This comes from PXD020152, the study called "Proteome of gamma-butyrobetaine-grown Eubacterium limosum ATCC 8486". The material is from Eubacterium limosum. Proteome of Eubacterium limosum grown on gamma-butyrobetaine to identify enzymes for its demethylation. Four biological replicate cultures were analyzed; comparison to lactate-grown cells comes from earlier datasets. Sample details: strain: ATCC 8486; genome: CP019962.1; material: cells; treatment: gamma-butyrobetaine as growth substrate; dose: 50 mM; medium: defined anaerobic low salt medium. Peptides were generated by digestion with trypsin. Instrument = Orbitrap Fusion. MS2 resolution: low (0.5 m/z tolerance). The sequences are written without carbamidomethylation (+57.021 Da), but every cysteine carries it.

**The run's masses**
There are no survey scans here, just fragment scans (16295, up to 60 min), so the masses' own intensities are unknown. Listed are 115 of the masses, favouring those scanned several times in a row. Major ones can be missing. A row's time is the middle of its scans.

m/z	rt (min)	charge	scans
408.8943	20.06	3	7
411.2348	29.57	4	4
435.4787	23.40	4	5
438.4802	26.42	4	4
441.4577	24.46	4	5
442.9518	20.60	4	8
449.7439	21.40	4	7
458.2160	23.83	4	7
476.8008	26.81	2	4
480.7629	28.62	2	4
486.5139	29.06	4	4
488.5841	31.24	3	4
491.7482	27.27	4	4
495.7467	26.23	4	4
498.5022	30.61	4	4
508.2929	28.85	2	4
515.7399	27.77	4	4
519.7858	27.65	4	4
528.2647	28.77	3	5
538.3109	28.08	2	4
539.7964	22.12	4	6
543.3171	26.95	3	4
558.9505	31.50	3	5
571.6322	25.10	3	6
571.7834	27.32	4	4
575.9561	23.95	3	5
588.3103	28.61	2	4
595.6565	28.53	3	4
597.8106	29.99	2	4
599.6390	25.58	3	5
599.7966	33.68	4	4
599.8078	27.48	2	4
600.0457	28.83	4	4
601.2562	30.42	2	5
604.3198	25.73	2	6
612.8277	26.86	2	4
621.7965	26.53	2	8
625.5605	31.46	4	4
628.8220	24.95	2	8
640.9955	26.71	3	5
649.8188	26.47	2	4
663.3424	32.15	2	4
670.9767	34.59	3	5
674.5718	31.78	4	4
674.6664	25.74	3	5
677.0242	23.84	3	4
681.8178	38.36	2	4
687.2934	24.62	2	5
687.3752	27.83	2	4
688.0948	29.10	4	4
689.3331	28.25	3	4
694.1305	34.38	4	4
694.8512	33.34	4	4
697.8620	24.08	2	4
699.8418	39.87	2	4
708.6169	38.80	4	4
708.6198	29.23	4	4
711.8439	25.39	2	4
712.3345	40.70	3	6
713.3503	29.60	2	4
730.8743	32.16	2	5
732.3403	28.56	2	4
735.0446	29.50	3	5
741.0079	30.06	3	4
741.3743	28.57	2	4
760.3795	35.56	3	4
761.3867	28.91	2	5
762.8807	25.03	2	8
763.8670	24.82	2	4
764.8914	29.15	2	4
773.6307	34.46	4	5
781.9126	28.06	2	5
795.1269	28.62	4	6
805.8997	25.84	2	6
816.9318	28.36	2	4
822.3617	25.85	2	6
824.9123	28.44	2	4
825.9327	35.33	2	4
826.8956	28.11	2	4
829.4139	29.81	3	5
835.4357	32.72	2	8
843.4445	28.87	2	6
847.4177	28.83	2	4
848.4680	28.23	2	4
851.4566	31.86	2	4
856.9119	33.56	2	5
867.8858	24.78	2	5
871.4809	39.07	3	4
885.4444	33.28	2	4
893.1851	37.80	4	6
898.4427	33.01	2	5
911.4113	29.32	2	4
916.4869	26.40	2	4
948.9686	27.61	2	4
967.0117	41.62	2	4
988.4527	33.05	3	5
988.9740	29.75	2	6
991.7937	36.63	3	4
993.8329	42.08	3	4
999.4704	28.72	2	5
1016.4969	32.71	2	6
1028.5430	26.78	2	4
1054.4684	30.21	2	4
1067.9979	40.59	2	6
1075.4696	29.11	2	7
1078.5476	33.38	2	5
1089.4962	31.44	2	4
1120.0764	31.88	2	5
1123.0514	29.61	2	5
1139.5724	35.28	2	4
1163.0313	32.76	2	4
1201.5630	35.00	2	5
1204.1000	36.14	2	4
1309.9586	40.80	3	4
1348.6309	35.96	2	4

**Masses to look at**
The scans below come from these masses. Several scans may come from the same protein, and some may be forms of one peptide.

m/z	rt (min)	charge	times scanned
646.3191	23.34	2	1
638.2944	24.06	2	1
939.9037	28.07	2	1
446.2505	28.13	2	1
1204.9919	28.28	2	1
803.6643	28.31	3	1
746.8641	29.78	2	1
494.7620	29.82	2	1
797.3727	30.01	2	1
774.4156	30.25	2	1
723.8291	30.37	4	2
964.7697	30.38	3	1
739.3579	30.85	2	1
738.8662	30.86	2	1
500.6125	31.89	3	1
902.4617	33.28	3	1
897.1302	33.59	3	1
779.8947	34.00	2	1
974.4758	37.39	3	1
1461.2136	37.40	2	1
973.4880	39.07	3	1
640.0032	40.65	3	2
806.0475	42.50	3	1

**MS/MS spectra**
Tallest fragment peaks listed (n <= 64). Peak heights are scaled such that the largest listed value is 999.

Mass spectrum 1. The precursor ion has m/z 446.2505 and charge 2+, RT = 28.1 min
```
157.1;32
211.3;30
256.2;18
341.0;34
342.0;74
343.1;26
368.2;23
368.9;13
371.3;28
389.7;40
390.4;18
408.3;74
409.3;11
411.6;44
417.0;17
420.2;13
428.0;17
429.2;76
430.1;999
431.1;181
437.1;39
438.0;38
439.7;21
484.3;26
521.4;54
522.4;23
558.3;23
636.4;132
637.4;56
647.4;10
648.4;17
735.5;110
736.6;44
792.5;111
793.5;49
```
Peptide: VGVDLGFGK
ID confidence: very strong, 99%
Peak labels: y4 at 408.3; y5 +L at 521.4; y6 +D at 636.4; y7 +V at 735.5; y7^2+ at 368.2; y8 +G at 792.5; b2 +VG at 157.1; b3 +V at 256.2; b4 +D at 371.3; b5 +L at 484.3; y4 isotope at 409.3; y5 isotope at 522.4; y6 isotope at 637.4; y7 isotope at 736.6; y8 isotope at 793.5

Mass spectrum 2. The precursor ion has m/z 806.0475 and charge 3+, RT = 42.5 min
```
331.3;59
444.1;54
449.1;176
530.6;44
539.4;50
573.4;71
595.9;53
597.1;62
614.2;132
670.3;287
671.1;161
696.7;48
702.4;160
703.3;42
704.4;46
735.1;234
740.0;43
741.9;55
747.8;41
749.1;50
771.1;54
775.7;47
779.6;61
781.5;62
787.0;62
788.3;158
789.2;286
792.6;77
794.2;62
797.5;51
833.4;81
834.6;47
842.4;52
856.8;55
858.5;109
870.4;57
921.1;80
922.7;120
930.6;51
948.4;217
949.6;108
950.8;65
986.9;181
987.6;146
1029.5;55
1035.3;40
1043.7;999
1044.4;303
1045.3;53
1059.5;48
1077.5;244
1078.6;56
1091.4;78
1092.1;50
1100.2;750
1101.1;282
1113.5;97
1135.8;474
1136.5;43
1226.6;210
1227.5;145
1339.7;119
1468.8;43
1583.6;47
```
Peptide: LMGFEYQEDLLEDMEEIIAK
ID confidence: very strong, 99%
Peak labels: y3 +IAK at 331.3; y4 +I at 444.1; y5 +E at 573.4; y6 +E at 702.4; y7 +M at 833.4; y8 +D at 948.4; y9 +E at 1077.5; y9^2+ at 539.4; y10^2+ +L at 595.9; b4 at 449.1; b9 at 1113.5; b10 +L at 1226.6; b10^2+ at 614.2; b11 +L at 1339.7; b11^2+ at 670.3; b12 +E at 1468.8; b12^2+ at 735.1; b13 +D at 1583.6; b13^2+ at 792.6; b15^2+ +ME at 922.7; b16^2+ +E at 986.9; b17^2+ +I at 1043.7; b18^2+ +I at 1100.2; b19^2+ +A at 1135.8; y8-18 at 930.6; y9-18 at 1059.5; y6 isotope at 703.3; y7 isotope at 834.6; y9 isotope at 1078.6; b10 isotope at 1227.5

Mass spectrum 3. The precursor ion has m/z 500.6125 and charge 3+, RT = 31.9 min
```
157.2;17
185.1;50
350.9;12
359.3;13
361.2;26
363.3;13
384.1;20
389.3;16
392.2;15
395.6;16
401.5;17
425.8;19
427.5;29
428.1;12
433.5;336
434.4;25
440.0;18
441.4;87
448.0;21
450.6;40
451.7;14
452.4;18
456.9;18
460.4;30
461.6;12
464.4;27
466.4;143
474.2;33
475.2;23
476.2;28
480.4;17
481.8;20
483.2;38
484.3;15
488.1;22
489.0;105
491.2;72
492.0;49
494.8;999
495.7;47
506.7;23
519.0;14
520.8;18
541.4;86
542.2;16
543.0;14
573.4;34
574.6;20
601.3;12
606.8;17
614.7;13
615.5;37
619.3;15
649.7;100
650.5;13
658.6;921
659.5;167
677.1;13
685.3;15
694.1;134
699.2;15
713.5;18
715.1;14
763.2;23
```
Peptide: IASFTVN[+0.9840]HIDLLR
ID confidence: moderate, 80%
Peak labels: y7^2+ at 441.4; y11^2+ at 658.6; y12^2+ +A at 694.1; b2 +IA at 185.1; y11-18^3+ at 433.5; y9^2+ or b10-18^2+ at 541.4; y11-18^2+ or y11-17^2+ at 649.7; parent-18^3+ at 494.8

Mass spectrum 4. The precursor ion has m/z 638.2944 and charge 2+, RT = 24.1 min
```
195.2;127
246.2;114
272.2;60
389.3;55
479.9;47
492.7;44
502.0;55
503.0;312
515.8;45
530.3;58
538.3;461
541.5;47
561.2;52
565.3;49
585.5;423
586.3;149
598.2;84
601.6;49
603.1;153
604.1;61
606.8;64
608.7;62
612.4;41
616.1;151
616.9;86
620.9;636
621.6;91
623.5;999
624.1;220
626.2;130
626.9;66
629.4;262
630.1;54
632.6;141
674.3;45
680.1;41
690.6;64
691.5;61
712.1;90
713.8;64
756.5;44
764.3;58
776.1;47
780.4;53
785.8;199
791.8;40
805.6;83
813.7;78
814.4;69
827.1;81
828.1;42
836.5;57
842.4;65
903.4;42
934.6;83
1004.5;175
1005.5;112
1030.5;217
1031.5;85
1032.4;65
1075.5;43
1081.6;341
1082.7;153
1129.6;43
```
Peptide: GHFEDSIEDVK
ID confidence: very strong, 99%
Peak labels: y2 +VK at 246.2; y7 at 805.6; y8 +E at 934.6; y9 +F at 1081.6; b2 +GH at 195.2; b9 at 1030.5; b10 +V at 1129.6; parent-18^2+ at 629.4; b9 isotope at 1031.5; y9 isotope at 1082.7

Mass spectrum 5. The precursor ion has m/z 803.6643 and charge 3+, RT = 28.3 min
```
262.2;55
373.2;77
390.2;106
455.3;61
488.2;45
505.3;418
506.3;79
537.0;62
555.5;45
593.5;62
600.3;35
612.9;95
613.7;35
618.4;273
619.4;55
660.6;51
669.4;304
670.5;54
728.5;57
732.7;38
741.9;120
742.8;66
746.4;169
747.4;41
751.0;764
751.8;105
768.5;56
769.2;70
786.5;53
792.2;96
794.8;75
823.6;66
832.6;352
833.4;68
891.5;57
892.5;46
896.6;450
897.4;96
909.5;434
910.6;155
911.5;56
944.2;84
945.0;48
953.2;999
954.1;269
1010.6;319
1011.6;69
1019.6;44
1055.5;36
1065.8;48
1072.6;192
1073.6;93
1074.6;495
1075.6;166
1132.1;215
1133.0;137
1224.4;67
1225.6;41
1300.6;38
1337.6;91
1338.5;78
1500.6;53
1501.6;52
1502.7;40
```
Peptide: HGCSSEQCYDLYYQLDQDK
ID confidence: very strong, 99%
Peak labels: y2 +DK at 262.2; y3 +Q at 390.2; y4 +D at 505.3; y5 +L at 618.4; y6 +Q at 746.4; y7 +Y at 909.5; y7^2+ at 455.3; y8 +Y at 1072.6; y8^2+ at 537.0; y9^2+ +L at 593.5; y10 +D at 1300.6; y11^2+ +Y at 732.7; b7 at 786.5; b9^2+ +CY at 555.5; b10 +D at 1224.4; b10^2+ at 612.9; b11 +L at 1337.6; b11^2+ at 669.4; b12 +Y at 1500.6; b12^2+ at 751.0; b13^2+ +Y at 832.6; b14^2+ +Q at 896.6; b15^2+ +L at 953.2; b16^2+ +D at 1010.6; b17^2+ +Q at 1074.6; b18^2+ +D at 1132.1; y3-17 at 373.2; y4-17 at 488.2; y5-18 at 600.3; y6-18 at 728.5; y7-18 at 891.5; y8-17 at 1055.5; b12-18^2+ at 741.9; b15-18^2+ at 944.2; y4 isotope at 506.3; y5 isotope at 619.4; y6 isotope at 747.4; y7 isotope at 910.6; y8 isotope at 1073.6; b10 isotope at 1225.6; b11 isotope at 1338.5; b12 isotope at 1501.6

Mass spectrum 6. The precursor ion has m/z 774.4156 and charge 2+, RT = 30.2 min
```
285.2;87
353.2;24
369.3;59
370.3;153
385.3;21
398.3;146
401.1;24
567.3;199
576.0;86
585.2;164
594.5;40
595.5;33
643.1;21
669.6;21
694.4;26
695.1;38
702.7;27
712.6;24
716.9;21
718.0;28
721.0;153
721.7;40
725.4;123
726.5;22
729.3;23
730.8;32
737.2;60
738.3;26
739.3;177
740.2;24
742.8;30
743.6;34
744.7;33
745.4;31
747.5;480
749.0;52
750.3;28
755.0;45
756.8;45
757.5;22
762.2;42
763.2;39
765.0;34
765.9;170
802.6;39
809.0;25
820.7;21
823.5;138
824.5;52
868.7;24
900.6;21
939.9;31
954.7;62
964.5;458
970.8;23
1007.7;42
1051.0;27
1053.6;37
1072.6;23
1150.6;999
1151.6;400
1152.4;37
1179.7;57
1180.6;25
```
Peptide: VANIPVMPEVEPPR
ID confidence: very strong, 99%
Peak labels: y3 +PPR at 369.3; y6 +EVE at 726.5; y7 +P at 823.5; y8 +M at 954.7; y9 +V at 1053.6; y10 +P at 1150.6; y10^2+ at 576.0; b3 +VAN at 285.2; b4 +I at 398.3; b6 +PV at 594.5; b7 +M at 725.4; b11 at 1179.7; a4 at 370.3; y7 isotope at 824.5; y10 isotope at 1151.6; b11 isotope at 1180.6

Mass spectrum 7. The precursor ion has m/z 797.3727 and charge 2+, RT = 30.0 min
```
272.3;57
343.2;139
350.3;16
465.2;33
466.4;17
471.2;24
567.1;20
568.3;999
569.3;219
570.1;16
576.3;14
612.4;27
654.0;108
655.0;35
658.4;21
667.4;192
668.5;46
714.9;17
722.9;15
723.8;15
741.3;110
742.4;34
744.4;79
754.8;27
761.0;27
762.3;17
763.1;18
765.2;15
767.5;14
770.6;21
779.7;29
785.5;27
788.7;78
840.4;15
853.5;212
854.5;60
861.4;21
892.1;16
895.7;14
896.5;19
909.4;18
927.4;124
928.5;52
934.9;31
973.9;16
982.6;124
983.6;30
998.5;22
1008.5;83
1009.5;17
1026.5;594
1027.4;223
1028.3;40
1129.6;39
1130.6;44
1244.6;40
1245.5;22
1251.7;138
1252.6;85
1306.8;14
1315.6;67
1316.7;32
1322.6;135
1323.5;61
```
Peptide: FMADFEGEVPGAAPR
ID confidence: very strong, 99%
Peak labels: y2 +PR at 272.3; y3 +A at 343.2; y5 +GA at 471.2; y6 +P at 568.3; y7 +V at 667.4; y9 +GE at 853.5; y10 +E at 982.6; y11 +F at 1129.6; y12 +D at 1244.6; y13 +A at 1315.6; y13^2+ at 658.4; b4 at 465.2; b5 +F at 612.4; b6 +E at 741.3; b8 +GE at 927.4; b9 +V at 1026.5; b12 +PGA at 1251.7; b13 +A at 1322.6; b8-18 at 909.4; b9-18 at 1008.5; a9 at 998.5; parent-18^2+ at 788.7; y6 isotope at 569.3; y7 isotope at 668.5; b6 isotope at 742.4; y9 isotope at 854.5; b8 isotope at 928.5; y10 isotope at 983.6; b9-18 isotope at 1009.5; b9 isotope at 1027.4; y12 isotope at 1245.5; b12 isotope at 1252.6; y13 isotope at 1316.7; b13 isotope at 1323.5

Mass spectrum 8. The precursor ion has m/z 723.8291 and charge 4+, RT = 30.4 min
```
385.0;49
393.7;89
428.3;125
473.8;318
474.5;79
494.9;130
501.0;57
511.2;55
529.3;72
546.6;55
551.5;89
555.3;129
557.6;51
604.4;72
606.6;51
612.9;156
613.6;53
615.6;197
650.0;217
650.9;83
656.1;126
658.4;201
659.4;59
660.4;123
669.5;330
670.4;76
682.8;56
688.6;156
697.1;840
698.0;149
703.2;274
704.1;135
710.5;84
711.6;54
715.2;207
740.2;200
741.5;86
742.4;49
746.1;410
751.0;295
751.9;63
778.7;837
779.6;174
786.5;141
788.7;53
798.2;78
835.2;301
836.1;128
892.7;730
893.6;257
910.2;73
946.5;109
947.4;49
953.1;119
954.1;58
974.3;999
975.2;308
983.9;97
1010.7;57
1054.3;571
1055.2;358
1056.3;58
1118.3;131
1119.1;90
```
Against scan 5, the neutral mass is about 483.32 Da heavier. Recurring here: scan 5's b7, b9^2+, b10^2+, b11^2+, b12^2+, b15^2+ and b16^2+. Moved by the same mass, divided by the ion's charge: that scan's y7^2+ to 697.1 (y11^2+ here), y8^2+ to 778.7 (y12^2+ here), y9^2+ to 835.2 (y13^2+ here), y11^2+ to 974.3 (y15^2+ here).
Peptide: HGCSSEQCYDLYYQLDQDKLTIR
ID confidence: very strong, 99%
Peak labels: y8^2+ at 494.9; y10^2+ +QL at 615.6; y11^2+ +Y at 697.1; y12^2+ +Y at 778.7; y13^2+ +L at 835.2; y14^2+ +D at 892.7; y15^2+ +Y at 974.3; y15^3+ at 650.0; y16^2+ +C at 1054.3; y16^3+ at 703.2; y17^2+ +Q at 1118.3; y17^3+ at 746.1; b5 at 529.3; b6 +E at 658.4; b7 +Q at 786.5; b7^2+ at 393.7; b8 +C at 946.5; b8^2+ at 473.8; b9^2+ +Y at 555.3; b10^2+ +D at 612.9; b11^2+ +L at 669.5; b12^2+ +Y at 751.0; b15^2+ +YQL at 953.1; b16^2+ +D at 1010.7; b5-18 at 511.2; b11-18^2+ at 660.4; b6 isotope at 659.4; b8 isotope at 947.4

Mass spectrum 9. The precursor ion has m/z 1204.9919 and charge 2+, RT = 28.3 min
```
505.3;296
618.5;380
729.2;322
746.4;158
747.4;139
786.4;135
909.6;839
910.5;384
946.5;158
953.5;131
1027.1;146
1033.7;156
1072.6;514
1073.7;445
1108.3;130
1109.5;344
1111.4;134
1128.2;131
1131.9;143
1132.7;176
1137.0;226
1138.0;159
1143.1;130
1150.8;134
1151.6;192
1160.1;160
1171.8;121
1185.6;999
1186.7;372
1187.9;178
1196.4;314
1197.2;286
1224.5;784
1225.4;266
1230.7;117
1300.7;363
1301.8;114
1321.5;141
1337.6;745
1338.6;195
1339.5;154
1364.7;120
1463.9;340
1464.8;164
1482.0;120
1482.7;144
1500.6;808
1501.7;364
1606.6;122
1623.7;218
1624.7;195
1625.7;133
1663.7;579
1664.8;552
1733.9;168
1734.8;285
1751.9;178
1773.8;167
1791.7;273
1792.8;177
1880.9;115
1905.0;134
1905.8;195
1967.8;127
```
Same neutral mass as scan 5, in a different charge state and at about the same time. The peaks in common include that scan's b11, b12, y4, y5, y6, y7, y8 and y10.
Peptide: HGCSSEQCYDLYYQLDQDK
ID confidence: very strong, 99%
Peak labels: y4 at 505.3; y5 +L at 618.5; y6 +Q at 746.4; y7 +Y at 909.6; y8 +Y at 1072.6; y9 +L at 1185.6; y10 +D at 1300.7; y11 +Y at 1463.9; y12 +C at 1623.7; y13 +Q at 1751.9; y14 +E at 1880.9; y15 +S at 1967.8; y17^2+ +CS at 1108.3; b7 at 786.4; b8 +C at 946.5; b9 +Y at 1109.5; b10 +D at 1224.5; b11 +L at 1337.6; b12 +Y at 1500.6; b13 +Y at 1663.7; b14 +Q at 1791.7; y13-18 at 1733.9; y13-17 at 1734.8; b12-18 at 1482.7; b14-18 at 1773.8; parent-18^2+ at 1196.4; y7 isotope at 910.5; y9 isotope at 1186.7; b10 isotope at 1225.4; y10 isotope at 1301.8; b11 isotope at 1338.6; y11 isotope at 1464.8; b12 isotope at 1501.7; y12 isotope at 1624.7; b13 isotope at 1664.8; b14 isotope at 1792.8

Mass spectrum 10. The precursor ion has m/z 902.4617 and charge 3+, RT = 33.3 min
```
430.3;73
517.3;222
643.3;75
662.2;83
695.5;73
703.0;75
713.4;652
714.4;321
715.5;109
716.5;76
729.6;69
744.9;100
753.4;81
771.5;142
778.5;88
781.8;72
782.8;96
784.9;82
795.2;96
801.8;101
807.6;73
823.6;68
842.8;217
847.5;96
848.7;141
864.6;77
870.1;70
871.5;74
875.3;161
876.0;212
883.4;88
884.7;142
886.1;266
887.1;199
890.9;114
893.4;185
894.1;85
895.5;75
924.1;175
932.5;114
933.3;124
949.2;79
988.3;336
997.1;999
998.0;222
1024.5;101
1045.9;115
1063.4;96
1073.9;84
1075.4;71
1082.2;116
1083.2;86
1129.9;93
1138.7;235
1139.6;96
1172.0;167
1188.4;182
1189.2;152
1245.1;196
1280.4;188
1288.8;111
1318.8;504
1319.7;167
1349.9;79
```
Peptide: M[+15.9949]NDNKPLTLYVVSDSLGEPGEVLAK
ID confidence: strong, 90%
Peak labels: y4 at 430.3; y7 +PGE at 713.4; b12^2+ at 703.0; b15^2+ +SDS at 847.5; b17^2+ +LG at 932.5; b18^2+ +E at 997.1; b19^2+ +P at 1045.9; b20^2+ +G at 1073.9; b21^2+ +E at 1138.7; b23^2+ +VL at 1245.1; y7-18 at 695.5; b18-18^2+ at 988.3; y7 isotope at 714.4

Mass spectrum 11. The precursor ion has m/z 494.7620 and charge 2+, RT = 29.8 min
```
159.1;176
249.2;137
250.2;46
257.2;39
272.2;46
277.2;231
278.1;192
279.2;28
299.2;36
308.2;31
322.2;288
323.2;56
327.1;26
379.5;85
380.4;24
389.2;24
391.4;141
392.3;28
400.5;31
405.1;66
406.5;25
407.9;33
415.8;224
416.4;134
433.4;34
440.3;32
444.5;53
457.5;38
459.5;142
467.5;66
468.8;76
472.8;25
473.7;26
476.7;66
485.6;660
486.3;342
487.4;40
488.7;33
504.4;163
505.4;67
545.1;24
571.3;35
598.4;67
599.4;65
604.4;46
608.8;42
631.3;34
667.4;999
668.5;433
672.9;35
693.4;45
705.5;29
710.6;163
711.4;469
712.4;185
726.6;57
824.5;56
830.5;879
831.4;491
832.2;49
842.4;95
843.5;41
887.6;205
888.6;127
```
Peptide: TGYYLLMK
ID confidence: very strong, 99%
Peak labels: y3 +LMK at 391.4; y4 +L at 504.4; y5 +Y at 667.4; y6 +Y at 830.5; y6^2+ at 415.8; y7 +G at 887.6; b2 +TG at 159.1; b3 +Y at 322.2; b5 +YL at 598.4; b6 +L at 711.4; b7 +M at 842.4; b6-18 at 693.4; b7-18 at 824.5; parent-18^2+ at 485.6; y3 isotope at 392.3; y4 isotope at 505.4; y5 isotope at 668.5; b6 isotope at 712.4; y6 isotope at 831.4; b7 isotope at 843.5; y7 isotope at 888.6

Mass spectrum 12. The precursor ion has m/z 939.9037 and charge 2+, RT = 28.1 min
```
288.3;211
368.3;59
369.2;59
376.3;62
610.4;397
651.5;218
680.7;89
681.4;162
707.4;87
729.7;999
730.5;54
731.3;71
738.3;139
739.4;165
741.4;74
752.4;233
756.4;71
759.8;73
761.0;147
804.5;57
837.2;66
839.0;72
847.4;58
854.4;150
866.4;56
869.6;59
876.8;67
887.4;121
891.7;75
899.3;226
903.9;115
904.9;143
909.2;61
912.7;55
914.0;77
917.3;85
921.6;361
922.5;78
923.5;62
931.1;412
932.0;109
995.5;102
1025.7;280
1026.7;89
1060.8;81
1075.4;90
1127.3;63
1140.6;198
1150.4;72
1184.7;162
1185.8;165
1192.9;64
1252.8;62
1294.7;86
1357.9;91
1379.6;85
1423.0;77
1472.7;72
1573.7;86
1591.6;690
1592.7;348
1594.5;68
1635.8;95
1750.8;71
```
Peptide: KDYCGDDCITTFDIR
ID confidence: very strong, 99%
Peak labels: y2 +IR at 288.3; y5 +TFD at 651.5; y6 +T at 752.4; y8 +CI at 1025.7; y9 +D at 1140.6; y12 +CGD at 1472.7; y13 +Y at 1635.8; y14 +D at 1750.8; b6 at 739.4; b7 +D at 854.4; b13 at 1591.6; y7-18 at 847.4; y11-18 at 1294.7; b13-18 at 1573.7; parent-18^2+ at 931.1; y8 isotope at 1026.7; b13 isotope at 1592.7

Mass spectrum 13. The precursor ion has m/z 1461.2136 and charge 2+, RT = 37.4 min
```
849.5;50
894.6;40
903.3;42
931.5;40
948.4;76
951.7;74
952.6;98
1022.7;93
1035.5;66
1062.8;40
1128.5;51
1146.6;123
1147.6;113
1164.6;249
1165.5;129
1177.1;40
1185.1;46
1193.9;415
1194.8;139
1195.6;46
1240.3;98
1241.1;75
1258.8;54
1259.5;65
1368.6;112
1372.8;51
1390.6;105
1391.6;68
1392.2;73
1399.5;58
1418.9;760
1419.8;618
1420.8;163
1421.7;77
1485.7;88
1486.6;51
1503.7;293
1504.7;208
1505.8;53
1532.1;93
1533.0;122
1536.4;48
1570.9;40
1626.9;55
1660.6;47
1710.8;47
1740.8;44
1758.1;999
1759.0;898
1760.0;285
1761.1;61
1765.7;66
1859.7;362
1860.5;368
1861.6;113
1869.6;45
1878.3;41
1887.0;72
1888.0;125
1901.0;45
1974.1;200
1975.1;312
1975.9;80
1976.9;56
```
Peptide: GEGYEPESVSEPELPGNQAGGFGLFIIK
ID confidence: strong, 90%
Peak labels: y8 at 894.6; y9 +G at 951.7; y10 +A at 1022.7; y14 at 1418.9; y15 +L at 1532.1; y17 +PE at 1758.1; y18 +E at 1887.0; y19 +S at 1974.1; y23^2+ at 1193.9; y26^2+ +GYE at 1368.6; b8 at 849.5; b9 +V at 948.4; b10 +S at 1035.5; b11 +E at 1164.6; b13 +PE at 1390.6; b14 +L at 1503.7; b11-18 at 1146.6; b13-18 at 1372.8; b14-18 at 1485.7; b11 isotope at 1165.5; b13 isotope at 1391.6; y14 isotope at 1419.8; b14-18 isotope at 1486.6; b14 isotope at 1504.7; y17 isotope at 1759.0

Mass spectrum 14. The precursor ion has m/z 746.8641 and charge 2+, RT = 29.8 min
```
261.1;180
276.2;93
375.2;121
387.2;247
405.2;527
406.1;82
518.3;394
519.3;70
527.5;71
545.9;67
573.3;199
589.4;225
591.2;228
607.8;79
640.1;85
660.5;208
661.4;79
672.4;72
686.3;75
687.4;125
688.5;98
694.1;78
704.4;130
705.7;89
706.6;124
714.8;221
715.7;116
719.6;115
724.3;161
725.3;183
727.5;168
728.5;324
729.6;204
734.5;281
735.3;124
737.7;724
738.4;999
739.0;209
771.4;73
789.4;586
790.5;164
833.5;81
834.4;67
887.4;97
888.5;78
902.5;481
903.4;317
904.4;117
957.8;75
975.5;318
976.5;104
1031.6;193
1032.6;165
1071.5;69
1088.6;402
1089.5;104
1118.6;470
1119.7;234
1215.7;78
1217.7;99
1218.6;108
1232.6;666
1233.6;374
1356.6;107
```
Peptide: M[+15.9949]LNSEIEAAIEEK
ID confidence: very strong, 99%
Peak labels: y2 +EK at 276.2; y3 +E at 405.2; y4 +I at 518.3; y5 +A at 589.4; y6 +A at 660.5; y7 +E at 789.4; y8 +I at 902.5; y9 +E at 1031.6; y10 +S at 1118.6; y11 +N at 1232.6; b2 +M[+15.9949]L at 261.1; b3 +N at 375.2; b5 +SE at 591.2; b6 +I at 704.4; b7 +E at 833.5; b9 +AA at 975.5; b10 +I at 1088.6; b11 +E at 1217.7; y3-18 at 387.2; y7-18 at 771.4; y11-17 at 1215.7; y11-18^2+ at 607.8; b5-18 at 573.3; b6-18 at 686.3; b6-17 at 687.4; b8-17 at 887.4; b10-17 at 1071.5; parent-18^2+ at 737.7; y3 isotope at 406.1; y4 isotope at 519.3; y6 isotope at 661.4; y7 isotope at 790.5; y8 isotope at 903.4; b9 isotope at 976.5; b10 isotope at 1089.5; y10 isotope at 1119.7; y11 isotope at 1233.6

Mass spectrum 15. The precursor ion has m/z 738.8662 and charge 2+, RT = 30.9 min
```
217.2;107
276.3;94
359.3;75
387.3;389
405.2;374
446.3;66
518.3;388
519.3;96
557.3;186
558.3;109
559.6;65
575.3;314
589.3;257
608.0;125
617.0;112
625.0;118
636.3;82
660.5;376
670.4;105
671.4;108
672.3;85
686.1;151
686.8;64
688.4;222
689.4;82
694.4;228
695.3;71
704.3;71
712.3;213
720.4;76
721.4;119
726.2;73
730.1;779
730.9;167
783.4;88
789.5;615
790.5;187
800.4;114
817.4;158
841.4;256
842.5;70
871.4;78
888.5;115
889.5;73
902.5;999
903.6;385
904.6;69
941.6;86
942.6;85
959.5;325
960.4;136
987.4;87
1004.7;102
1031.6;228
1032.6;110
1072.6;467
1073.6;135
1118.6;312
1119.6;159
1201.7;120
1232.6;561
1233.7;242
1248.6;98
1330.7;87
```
Compared with scan 14, the neutral mass is about 16.00 Da lighter. Shared peaks include scan 14's y4, y5, y6, y7, y8, y9, y10 and y11. Moved by the same mass: scan 14's b3 to 359.3, b5 to 575.3, b6 to 688.4, b7 to 817.4, b9 to 959.5.
Peptide: MLNSEIEAAIEEK
ID confidence: very strong, 99%
Peak labels: y2 +EK at 276.3; y3 +E at 405.2; y4 +I at 518.3; y5 +A at 589.3; y6 +A at 660.5; y7 +E at 789.5; y8 +I at 902.5; y9 +E at 1031.6; y10 +S at 1118.6; y11 +N at 1232.6; y11^2+ at 617.0; b3 +MLN at 359.3; b4 +S at 446.3; b5 +E at 575.3; b6 +I at 688.4; b7 +E at 817.4; b8 +A at 888.5; b9 +A at 959.5; b10 +I at 1072.6; b11 +E at 1201.7; b12 +E at 1330.7; y11-18^2+ at 608.0; b5-18 at 557.3; b6-18 at 670.4; b6-17 at 671.4; b7-17 at 800.4; b8-17 at 871.4; a2 at 217.2; parent-18^2+ at 730.1; y4 isotope at 519.3; b6 isotope at 689.4; y7 isotope at 790.5; b8 isotope at 889.5; y8 isotope at 903.6; b9 isotope at 960.4; y9 isotope at 1032.6; b10 isotope at 1073.6; y10 isotope at 1119.6; y11 isotope at 1233.7

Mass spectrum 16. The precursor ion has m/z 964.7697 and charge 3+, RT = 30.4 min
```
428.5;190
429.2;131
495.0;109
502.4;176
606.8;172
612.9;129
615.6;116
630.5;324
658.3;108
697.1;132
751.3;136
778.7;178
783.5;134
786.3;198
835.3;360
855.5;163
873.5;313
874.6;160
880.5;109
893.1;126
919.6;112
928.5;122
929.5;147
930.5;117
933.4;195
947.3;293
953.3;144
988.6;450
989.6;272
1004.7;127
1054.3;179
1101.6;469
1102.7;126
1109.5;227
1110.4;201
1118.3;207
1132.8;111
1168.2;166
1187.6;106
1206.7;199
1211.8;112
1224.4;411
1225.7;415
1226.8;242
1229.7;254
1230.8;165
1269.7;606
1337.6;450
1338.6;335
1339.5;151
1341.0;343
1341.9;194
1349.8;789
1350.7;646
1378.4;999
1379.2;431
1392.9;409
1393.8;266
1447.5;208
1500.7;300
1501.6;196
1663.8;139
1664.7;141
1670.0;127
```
The same neutral mass as scan 8, in a different charge state and at about the same time. Shared peaks include scan 8's b15^2+, y8^2+, y10^2+, y11^2+, y12^2+, y13^2+, y16^2+ and y17^2+.
Peptide: HGCSSEQCYDLYYQLDQDKLTIR
ID confidence: very strong, 99%
Peak labels: y4 at 502.4; y5 +K at 630.5; y7 +QD at 873.5; y8 +D at 988.6; y8^2+ at 495.0; y9 +L at 1101.6; y10 +Q at 1229.7; y10^2+ at 615.6; y11 +Y at 1392.9; y11^2+ at 697.1; y12^2+ +Y at 778.7; y13^2+ +L at 835.3; y16^2+ +CYD at 1054.3; y17^2+ +Q at 1118.3; y20^2+ +SSE at 1269.7; y21^2+ +C at 1349.8; y22^2+ +G at 1378.4; b6 at 658.3; b7 +Q at 786.3; b9 +CY at 1109.5; b10 +D at 1224.4; b10^2+ at 612.9; b11 +L at 1337.6; b12 +Y at 1500.7; b12^2+ at 751.3; b13 +Y at 1663.8; b15^2+ +QL at 953.3; y10-18 at 1211.8; y7 isotope at 874.6; y8 isotope at 989.6; y9 isotope at 1102.7; b9 isotope at 1110.4; y10 isotope at 1230.8; b11 isotope at 1338.6; y11 isotope at 1393.8; b12 isotope at 1501.6; b13 isotope at 1664.7

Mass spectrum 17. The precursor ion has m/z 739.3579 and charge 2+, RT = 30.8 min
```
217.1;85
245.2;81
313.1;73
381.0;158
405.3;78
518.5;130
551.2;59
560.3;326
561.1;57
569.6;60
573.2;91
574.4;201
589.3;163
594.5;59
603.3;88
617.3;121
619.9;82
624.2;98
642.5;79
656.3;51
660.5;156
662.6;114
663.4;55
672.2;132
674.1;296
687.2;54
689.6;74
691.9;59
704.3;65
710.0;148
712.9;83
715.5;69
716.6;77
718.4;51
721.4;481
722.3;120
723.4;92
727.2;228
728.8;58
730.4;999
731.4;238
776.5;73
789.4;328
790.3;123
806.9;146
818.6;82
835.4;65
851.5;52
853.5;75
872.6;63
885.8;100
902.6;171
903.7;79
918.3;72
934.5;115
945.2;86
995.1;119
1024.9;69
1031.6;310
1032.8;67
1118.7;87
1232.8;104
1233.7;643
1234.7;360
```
Against scan 15, this peptide measures about 0.98 Da heavier. Recurring here: scan 15's y4, y5, y6, y7, y8, y9, y10 and y11^2+.
Peptide: MLN[+0.9840]SEIEAAIEEK
ID confidence: very strong, 98%
Peak labels: y3 +EEK at 405.3; y4 +I at 518.5; y5 +A at 589.3; y6 +A at 660.5; y7 +E at 789.4; y8 +I at 902.6; y9 +E at 1031.6; y10 +S at 1118.7; y11 +N[+0.9840] at 1233.7; y11^2+ at 617.3; y12^2+ +L at 674.1; b2 +ML at 245.2; b6 at 689.6; b7 +E at 818.6; y6-18 at 642.5; b8-17 at 872.6; a2 at 217.1; parent-18^2+ at 730.4; y7 isotope at 790.3; y8 isotope at 903.7; y9 isotope at 1032.8; y11 isotope at 1234.7

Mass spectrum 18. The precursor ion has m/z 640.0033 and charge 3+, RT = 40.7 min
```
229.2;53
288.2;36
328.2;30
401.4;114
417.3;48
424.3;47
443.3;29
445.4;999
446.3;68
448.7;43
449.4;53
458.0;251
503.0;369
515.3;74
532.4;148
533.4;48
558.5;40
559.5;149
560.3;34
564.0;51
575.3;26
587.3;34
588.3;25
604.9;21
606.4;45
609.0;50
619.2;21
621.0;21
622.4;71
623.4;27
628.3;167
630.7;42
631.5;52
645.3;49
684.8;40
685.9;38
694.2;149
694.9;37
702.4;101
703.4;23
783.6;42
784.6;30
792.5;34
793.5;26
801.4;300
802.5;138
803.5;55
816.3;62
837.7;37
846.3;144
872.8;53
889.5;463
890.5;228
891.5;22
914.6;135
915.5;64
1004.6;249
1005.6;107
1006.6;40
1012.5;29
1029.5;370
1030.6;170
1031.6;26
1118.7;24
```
Peptide: QVPVYDVLDPFLDELR
ID confidence: very strong, 99%
Peak labels: y2 +LR at 288.2; y3 +E at 417.3; y4 +D at 532.4; y6 +FL at 792.5; y7 +P at 889.5; y7^2+ at 445.4; y8 +D at 1004.6; y8^2+ at 503.0; y9^2+ +L at 559.5; y10^2+ +V at 609.0; y14^2+ at 846.3; b4 at 424.3; b5 +Y at 587.3; b6 +D at 702.4; b7 +V at 801.4; b7^2+ at 401.4; b8 +L at 914.6; b8^2+ at 458.0; b9 +D at 1029.5; b10^2+ +P at 564.0; b12^2+ +FL at 694.2; y5-17 or b11-18^2+ at 628.3; y4 isotope at 533.4; b6 isotope at 703.4; b7 isotope at 802.5; y7 isotope at 890.5; b8 isotope at 915.5; y8 isotope at 1005.6; b9 isotope at 1030.6

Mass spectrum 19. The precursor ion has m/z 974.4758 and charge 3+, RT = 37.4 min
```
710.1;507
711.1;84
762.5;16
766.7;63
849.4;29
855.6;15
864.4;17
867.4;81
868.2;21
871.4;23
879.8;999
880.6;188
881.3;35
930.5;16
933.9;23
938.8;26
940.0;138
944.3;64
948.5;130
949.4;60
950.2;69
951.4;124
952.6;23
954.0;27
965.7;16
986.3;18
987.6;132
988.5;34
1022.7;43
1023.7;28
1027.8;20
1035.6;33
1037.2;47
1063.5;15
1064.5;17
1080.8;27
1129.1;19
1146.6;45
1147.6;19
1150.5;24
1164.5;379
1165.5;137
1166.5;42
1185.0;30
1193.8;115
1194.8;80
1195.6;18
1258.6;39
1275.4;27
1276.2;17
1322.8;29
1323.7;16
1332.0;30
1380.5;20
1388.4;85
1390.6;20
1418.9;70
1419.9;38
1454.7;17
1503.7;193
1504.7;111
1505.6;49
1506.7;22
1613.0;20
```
Same neutral mass as scan 13, in a different charge state and at about the same time. Shared peaks include scan 13's b9, b10, b11, b13, b14, y10, y14 and y23^2+.
Peptide: GEGYEPESVSEPELPGNQAGGFGLFIIK
ID confidence: strong, 90%
Peak labels: y10 at 1022.7; y14 at 1418.9; y14^2+ at 710.1; y15^2+ +L at 766.7; y17^2+ +PE at 879.8; y18^2+ +E at 944.3; y19^2+ +S at 987.6; y20^2+ +V at 1037.2; y21^2+ +S at 1080.8; y23^2+ +PE at 1193.8; b8 at 849.4; b9 +V at 948.5; b10 +S at 1035.6; b11 +E at 1164.5; b13 +PE at 1390.6; b14 +L at 1503.7; b27^2+ at 1388.4; b11-18 at 1146.6; b26-18^2+ at 1322.8; b9 isotope at 949.4; y10 isotope at 1023.7; b11-18 isotope at 1147.6; b11 isotope at 1165.5; y14 isotope at 1419.9; b14 isotope at 1504.7

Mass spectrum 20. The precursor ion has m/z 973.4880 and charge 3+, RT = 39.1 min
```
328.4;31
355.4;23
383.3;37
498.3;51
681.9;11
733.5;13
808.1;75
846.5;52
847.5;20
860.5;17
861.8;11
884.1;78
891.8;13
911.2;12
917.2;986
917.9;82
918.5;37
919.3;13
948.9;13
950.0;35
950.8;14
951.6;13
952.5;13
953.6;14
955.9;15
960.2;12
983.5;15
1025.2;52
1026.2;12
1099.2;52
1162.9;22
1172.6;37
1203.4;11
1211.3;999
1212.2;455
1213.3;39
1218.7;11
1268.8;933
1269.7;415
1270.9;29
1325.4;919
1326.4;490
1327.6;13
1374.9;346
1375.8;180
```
Peptide: AVVIDPQFLDTLEDHYLTDGMGEVIK
ID confidence: strong, 90%
Peak labels: y18^2+ at 1025.2; y20^2+ +QF at 1162.9; y21^2+ +P at 1211.3; y21^3+ at 808.1; y22^2+ +D at 1268.8; y22^3+ at 846.5; y23^2+ +I at 1325.4; y23^3+ at 884.1; y24^2+ +V at 1374.9; y24^3+ at 917.2; y25^3+ +V at 950.0; b4 at 383.3; b5 +D at 498.3; a4 at 355.4

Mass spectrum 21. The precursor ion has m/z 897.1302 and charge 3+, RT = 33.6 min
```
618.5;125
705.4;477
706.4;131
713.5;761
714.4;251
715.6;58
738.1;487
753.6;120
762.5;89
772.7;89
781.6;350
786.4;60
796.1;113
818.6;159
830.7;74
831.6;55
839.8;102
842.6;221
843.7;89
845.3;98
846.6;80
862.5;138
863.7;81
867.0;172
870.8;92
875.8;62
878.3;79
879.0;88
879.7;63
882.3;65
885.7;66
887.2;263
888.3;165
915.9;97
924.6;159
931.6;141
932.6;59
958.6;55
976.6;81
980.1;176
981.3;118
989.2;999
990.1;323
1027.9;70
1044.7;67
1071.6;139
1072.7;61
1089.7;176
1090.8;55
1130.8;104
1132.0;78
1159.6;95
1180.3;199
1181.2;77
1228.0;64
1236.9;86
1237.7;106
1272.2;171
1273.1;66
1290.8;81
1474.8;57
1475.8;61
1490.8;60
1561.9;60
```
Relative to scan 10, the neutral mass is about 15.99 Da lighter. Shared peaks include that scan's y7. Shifted by that mass, divided by the ion's charge: that scan's b15^2+ to 839.8, b17^2+ to 924.6, b18^2+ to 989.2, b21^2+ to 1130.8, b23^2+ to 1236.9.
Peptide: MNDNKPLTLYVVSDSLGEPGEVLAK
ID confidence: strong, 90%
Peak labels: y7 at 713.5; y8 +E at 842.6; b13 at 1475.8; b13^2+ at 738.1; b14^2+ +D at 796.1; b15^2+ +S at 839.8; b17^2+ +LG at 924.6; b18^2+ +E at 989.2; b21^2+ +PGE at 1130.8; b22^2+ +V at 1180.3; b23^2+ +L at 1236.9; b24^2+ +A at 1272.2; y17-18^2+ at 879.7; b18-18^2+ at 980.1; y7 isotope at 714.4; y8 isotope at 843.7

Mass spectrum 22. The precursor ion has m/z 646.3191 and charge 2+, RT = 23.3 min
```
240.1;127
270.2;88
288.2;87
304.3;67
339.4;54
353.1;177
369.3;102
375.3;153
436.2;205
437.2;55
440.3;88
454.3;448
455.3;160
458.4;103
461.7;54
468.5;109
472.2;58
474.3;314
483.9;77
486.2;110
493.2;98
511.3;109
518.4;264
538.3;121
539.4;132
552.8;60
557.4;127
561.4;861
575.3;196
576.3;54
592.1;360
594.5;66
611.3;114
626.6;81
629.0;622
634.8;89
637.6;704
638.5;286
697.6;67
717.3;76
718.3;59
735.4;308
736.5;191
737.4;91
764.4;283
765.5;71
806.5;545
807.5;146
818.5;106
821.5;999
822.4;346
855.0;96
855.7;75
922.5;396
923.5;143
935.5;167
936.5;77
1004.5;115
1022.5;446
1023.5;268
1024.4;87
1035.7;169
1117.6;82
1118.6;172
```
Peptide: VAVSEACTN[+0.9840]ALR
ID confidence: strong, 95%
Peak labels: y2 +LR at 288.2; y4 +N[+0.9840]A at 474.3; y5 +T at 575.3; y6 +C at 735.4; y7 +A at 806.5; y8 +E at 935.5; y8^2+ at 468.5; y9 +S at 1022.5; y10^2+ +V at 561.4; b3 +VAV at 270.2; b5 +SE at 486.2; b6 +A at 557.4; b7 +C at 717.3; b8 +T at 818.5; b10 +N[+0.9840]A at 1004.5; b11 +L at 1117.6; b4-18 at 339.4; b6-18 at 539.4; parent-18^2+ at 637.6; y5 isotope at 576.3; y6 isotope at 736.5; y7 isotope at 807.5; y8 isotope at 936.5; y9 isotope at 1023.5

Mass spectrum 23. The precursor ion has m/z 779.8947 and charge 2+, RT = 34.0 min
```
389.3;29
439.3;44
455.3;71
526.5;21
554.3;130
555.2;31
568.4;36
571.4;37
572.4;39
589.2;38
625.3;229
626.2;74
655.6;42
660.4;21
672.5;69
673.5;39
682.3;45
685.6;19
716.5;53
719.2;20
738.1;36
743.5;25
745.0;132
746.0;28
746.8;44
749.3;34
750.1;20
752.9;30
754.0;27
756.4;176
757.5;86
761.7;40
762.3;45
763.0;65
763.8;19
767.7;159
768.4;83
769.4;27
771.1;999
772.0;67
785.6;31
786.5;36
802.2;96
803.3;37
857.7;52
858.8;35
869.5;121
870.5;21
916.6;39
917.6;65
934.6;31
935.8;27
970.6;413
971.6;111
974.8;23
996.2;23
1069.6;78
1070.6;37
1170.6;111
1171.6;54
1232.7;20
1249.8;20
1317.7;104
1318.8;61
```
Peptide: QLFTVTLMGEEYK
ID confidence: very strong, 99%
Peak labels: y3 +EYK at 439.3; y4 +E at 568.4; y5 +G at 625.3; y6 +M at 756.4; y7 +L at 869.5; y8 +T at 970.6; y9 +V at 1069.6; y10 +T at 1170.6; y11 +F at 1317.7; b3 +QLF at 389.3; b8 at 934.6; b11 +GEE at 1249.8; b5-18 at 571.4; b5-17 at 572.4; b6-18 at 672.5; b7-18 at 785.6; b7-17 at 786.5; b8-18 at 916.6; b8-17 at 917.6; b11-17 at 1232.7; parent-18^2+ at 771.1; y5 isotope at 626.2; y6 isotope at 757.5; y7 isotope at 870.5; y8 isotope at 971.6; y9 isotope at 1070.6; y10 isotope at 1171.6; y11 isotope at 1318.8

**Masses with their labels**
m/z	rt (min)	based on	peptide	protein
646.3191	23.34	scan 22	VAVSEACTN[+0.9840]ALR	ATP-binding protein (A0AAC9QUU1)
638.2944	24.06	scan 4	GHFEDSIEDVK	yqfL
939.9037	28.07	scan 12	KDYCGDDCITTFDIR	S-ribosylhomocysteine lyase (A0AAC9QUF3)
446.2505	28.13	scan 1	VGVDLGFGK	aroB
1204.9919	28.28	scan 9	HGCSSEQCYDLYYQLDQDK	ATP-binding protein (A0AAC9QUU1)
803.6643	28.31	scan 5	HGCSSEQCYDLYYQLDQDK	ATP-binding protein (A0AAC9QUU1)
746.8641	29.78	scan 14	M[+15.9949]LNSEIEAAIEEK	DUF3786 domain-containing protein (A0AAC9QTW6)
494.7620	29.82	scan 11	TGYYLLMK	S-ribosylhomocysteine lyase (A0AAC9QUF3)
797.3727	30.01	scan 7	FMADFEGEVPGAAPR	S-ribosylhomocysteine lyase (A0AAC9QUF3)
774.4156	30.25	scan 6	VANIPVMPEVEPPR	yqfL
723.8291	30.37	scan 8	HGCSSEQCYDLYYQLDQDKLTIR	ATP-binding protein (A0AAC9QUU1)
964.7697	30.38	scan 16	HGCSSEQCYDLYYQLDQDKLTIR	ATP-binding protein (A0AAC9QUU1)
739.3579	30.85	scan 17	MLN[+0.9840]SEIEAAIEEK	DUF3786 domain-containing protein (A0AAC9QTW6)
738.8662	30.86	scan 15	MLNSEIEAAIEEK	DUF3786 domain-containing protein (A0AAC9QTW6)
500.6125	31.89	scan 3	IASFTVN[+0.9840]HIDLLR (uncertain)	S-ribosylhomocysteine lyase (A0AAC9QUF3), if the peptide is right
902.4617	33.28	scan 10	M[+15.9949]NDNKPLTLYVVSDSLGEPGEVLAK	yqfL
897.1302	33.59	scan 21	MNDNKPLTLYVVSDSLGEPGEVLAK	yqfL
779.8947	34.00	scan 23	QLFTVTLMGEEYK	DUF3786 domain-containing protein (A0AAC9QTW6)
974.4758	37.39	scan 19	GEGYEPESVSEPELPGNQAGGFGLFIIK	ATP-binding protein (A0AAC9QUU1)
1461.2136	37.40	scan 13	GEGYEPESVSEPELPGNQAGGFGLFIIK	ATP-binding protein (A0AAC9QUU1)
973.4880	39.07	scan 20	AVVIDPQFLDTLEDHYLTDGMGEVIK	aroB
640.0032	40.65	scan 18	QVPVYDVLDPFLDELR	yqfL
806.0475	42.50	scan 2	LMGFEYQEDLLEDMEEIIAK	aroB

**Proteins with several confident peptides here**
- Scans 1, 2 and 20: 3 peptides of 3-dehydroquinate synthase (aroB, A0AAC9QQY9). These scans cover residues 145-153, 164-189 and 202-221 of its 355 residues.
- Scans 4, 6, 10, 18 and 21: 4 peptides of Putative pyruvate, phosphate dikinase regulatory protein (yqfL, A0A6N3G5Z9). These scans cover residues 4-28, 32-42, 88-103 and 175-188 of its 273 residues.
- Scans 5, 8, 9, 13, 16, 19 and 22: 4 peptides of ATP-binding protein (B2M23_11785, A0AAC9QUU1). These scans cover residues 54-88 and 93-120 of its 146 residues.
- Scans 7, 11 and 12: 3 peptides of S-ribosylhomocysteine lyase (B2M23_09800, A0AAC9QUF3). These scans cover residues 23-37, 83-90 and 108-122 of its 159 residues. Scan 3 may belong here too.
- Scans 14, 15, 17 and 23: 2 peptides of DUF3786 domain-containing protein (B2M23_08380, A0AAC9QTW6). These scans cover residues 1-13 and 48-60 of its 215 residues.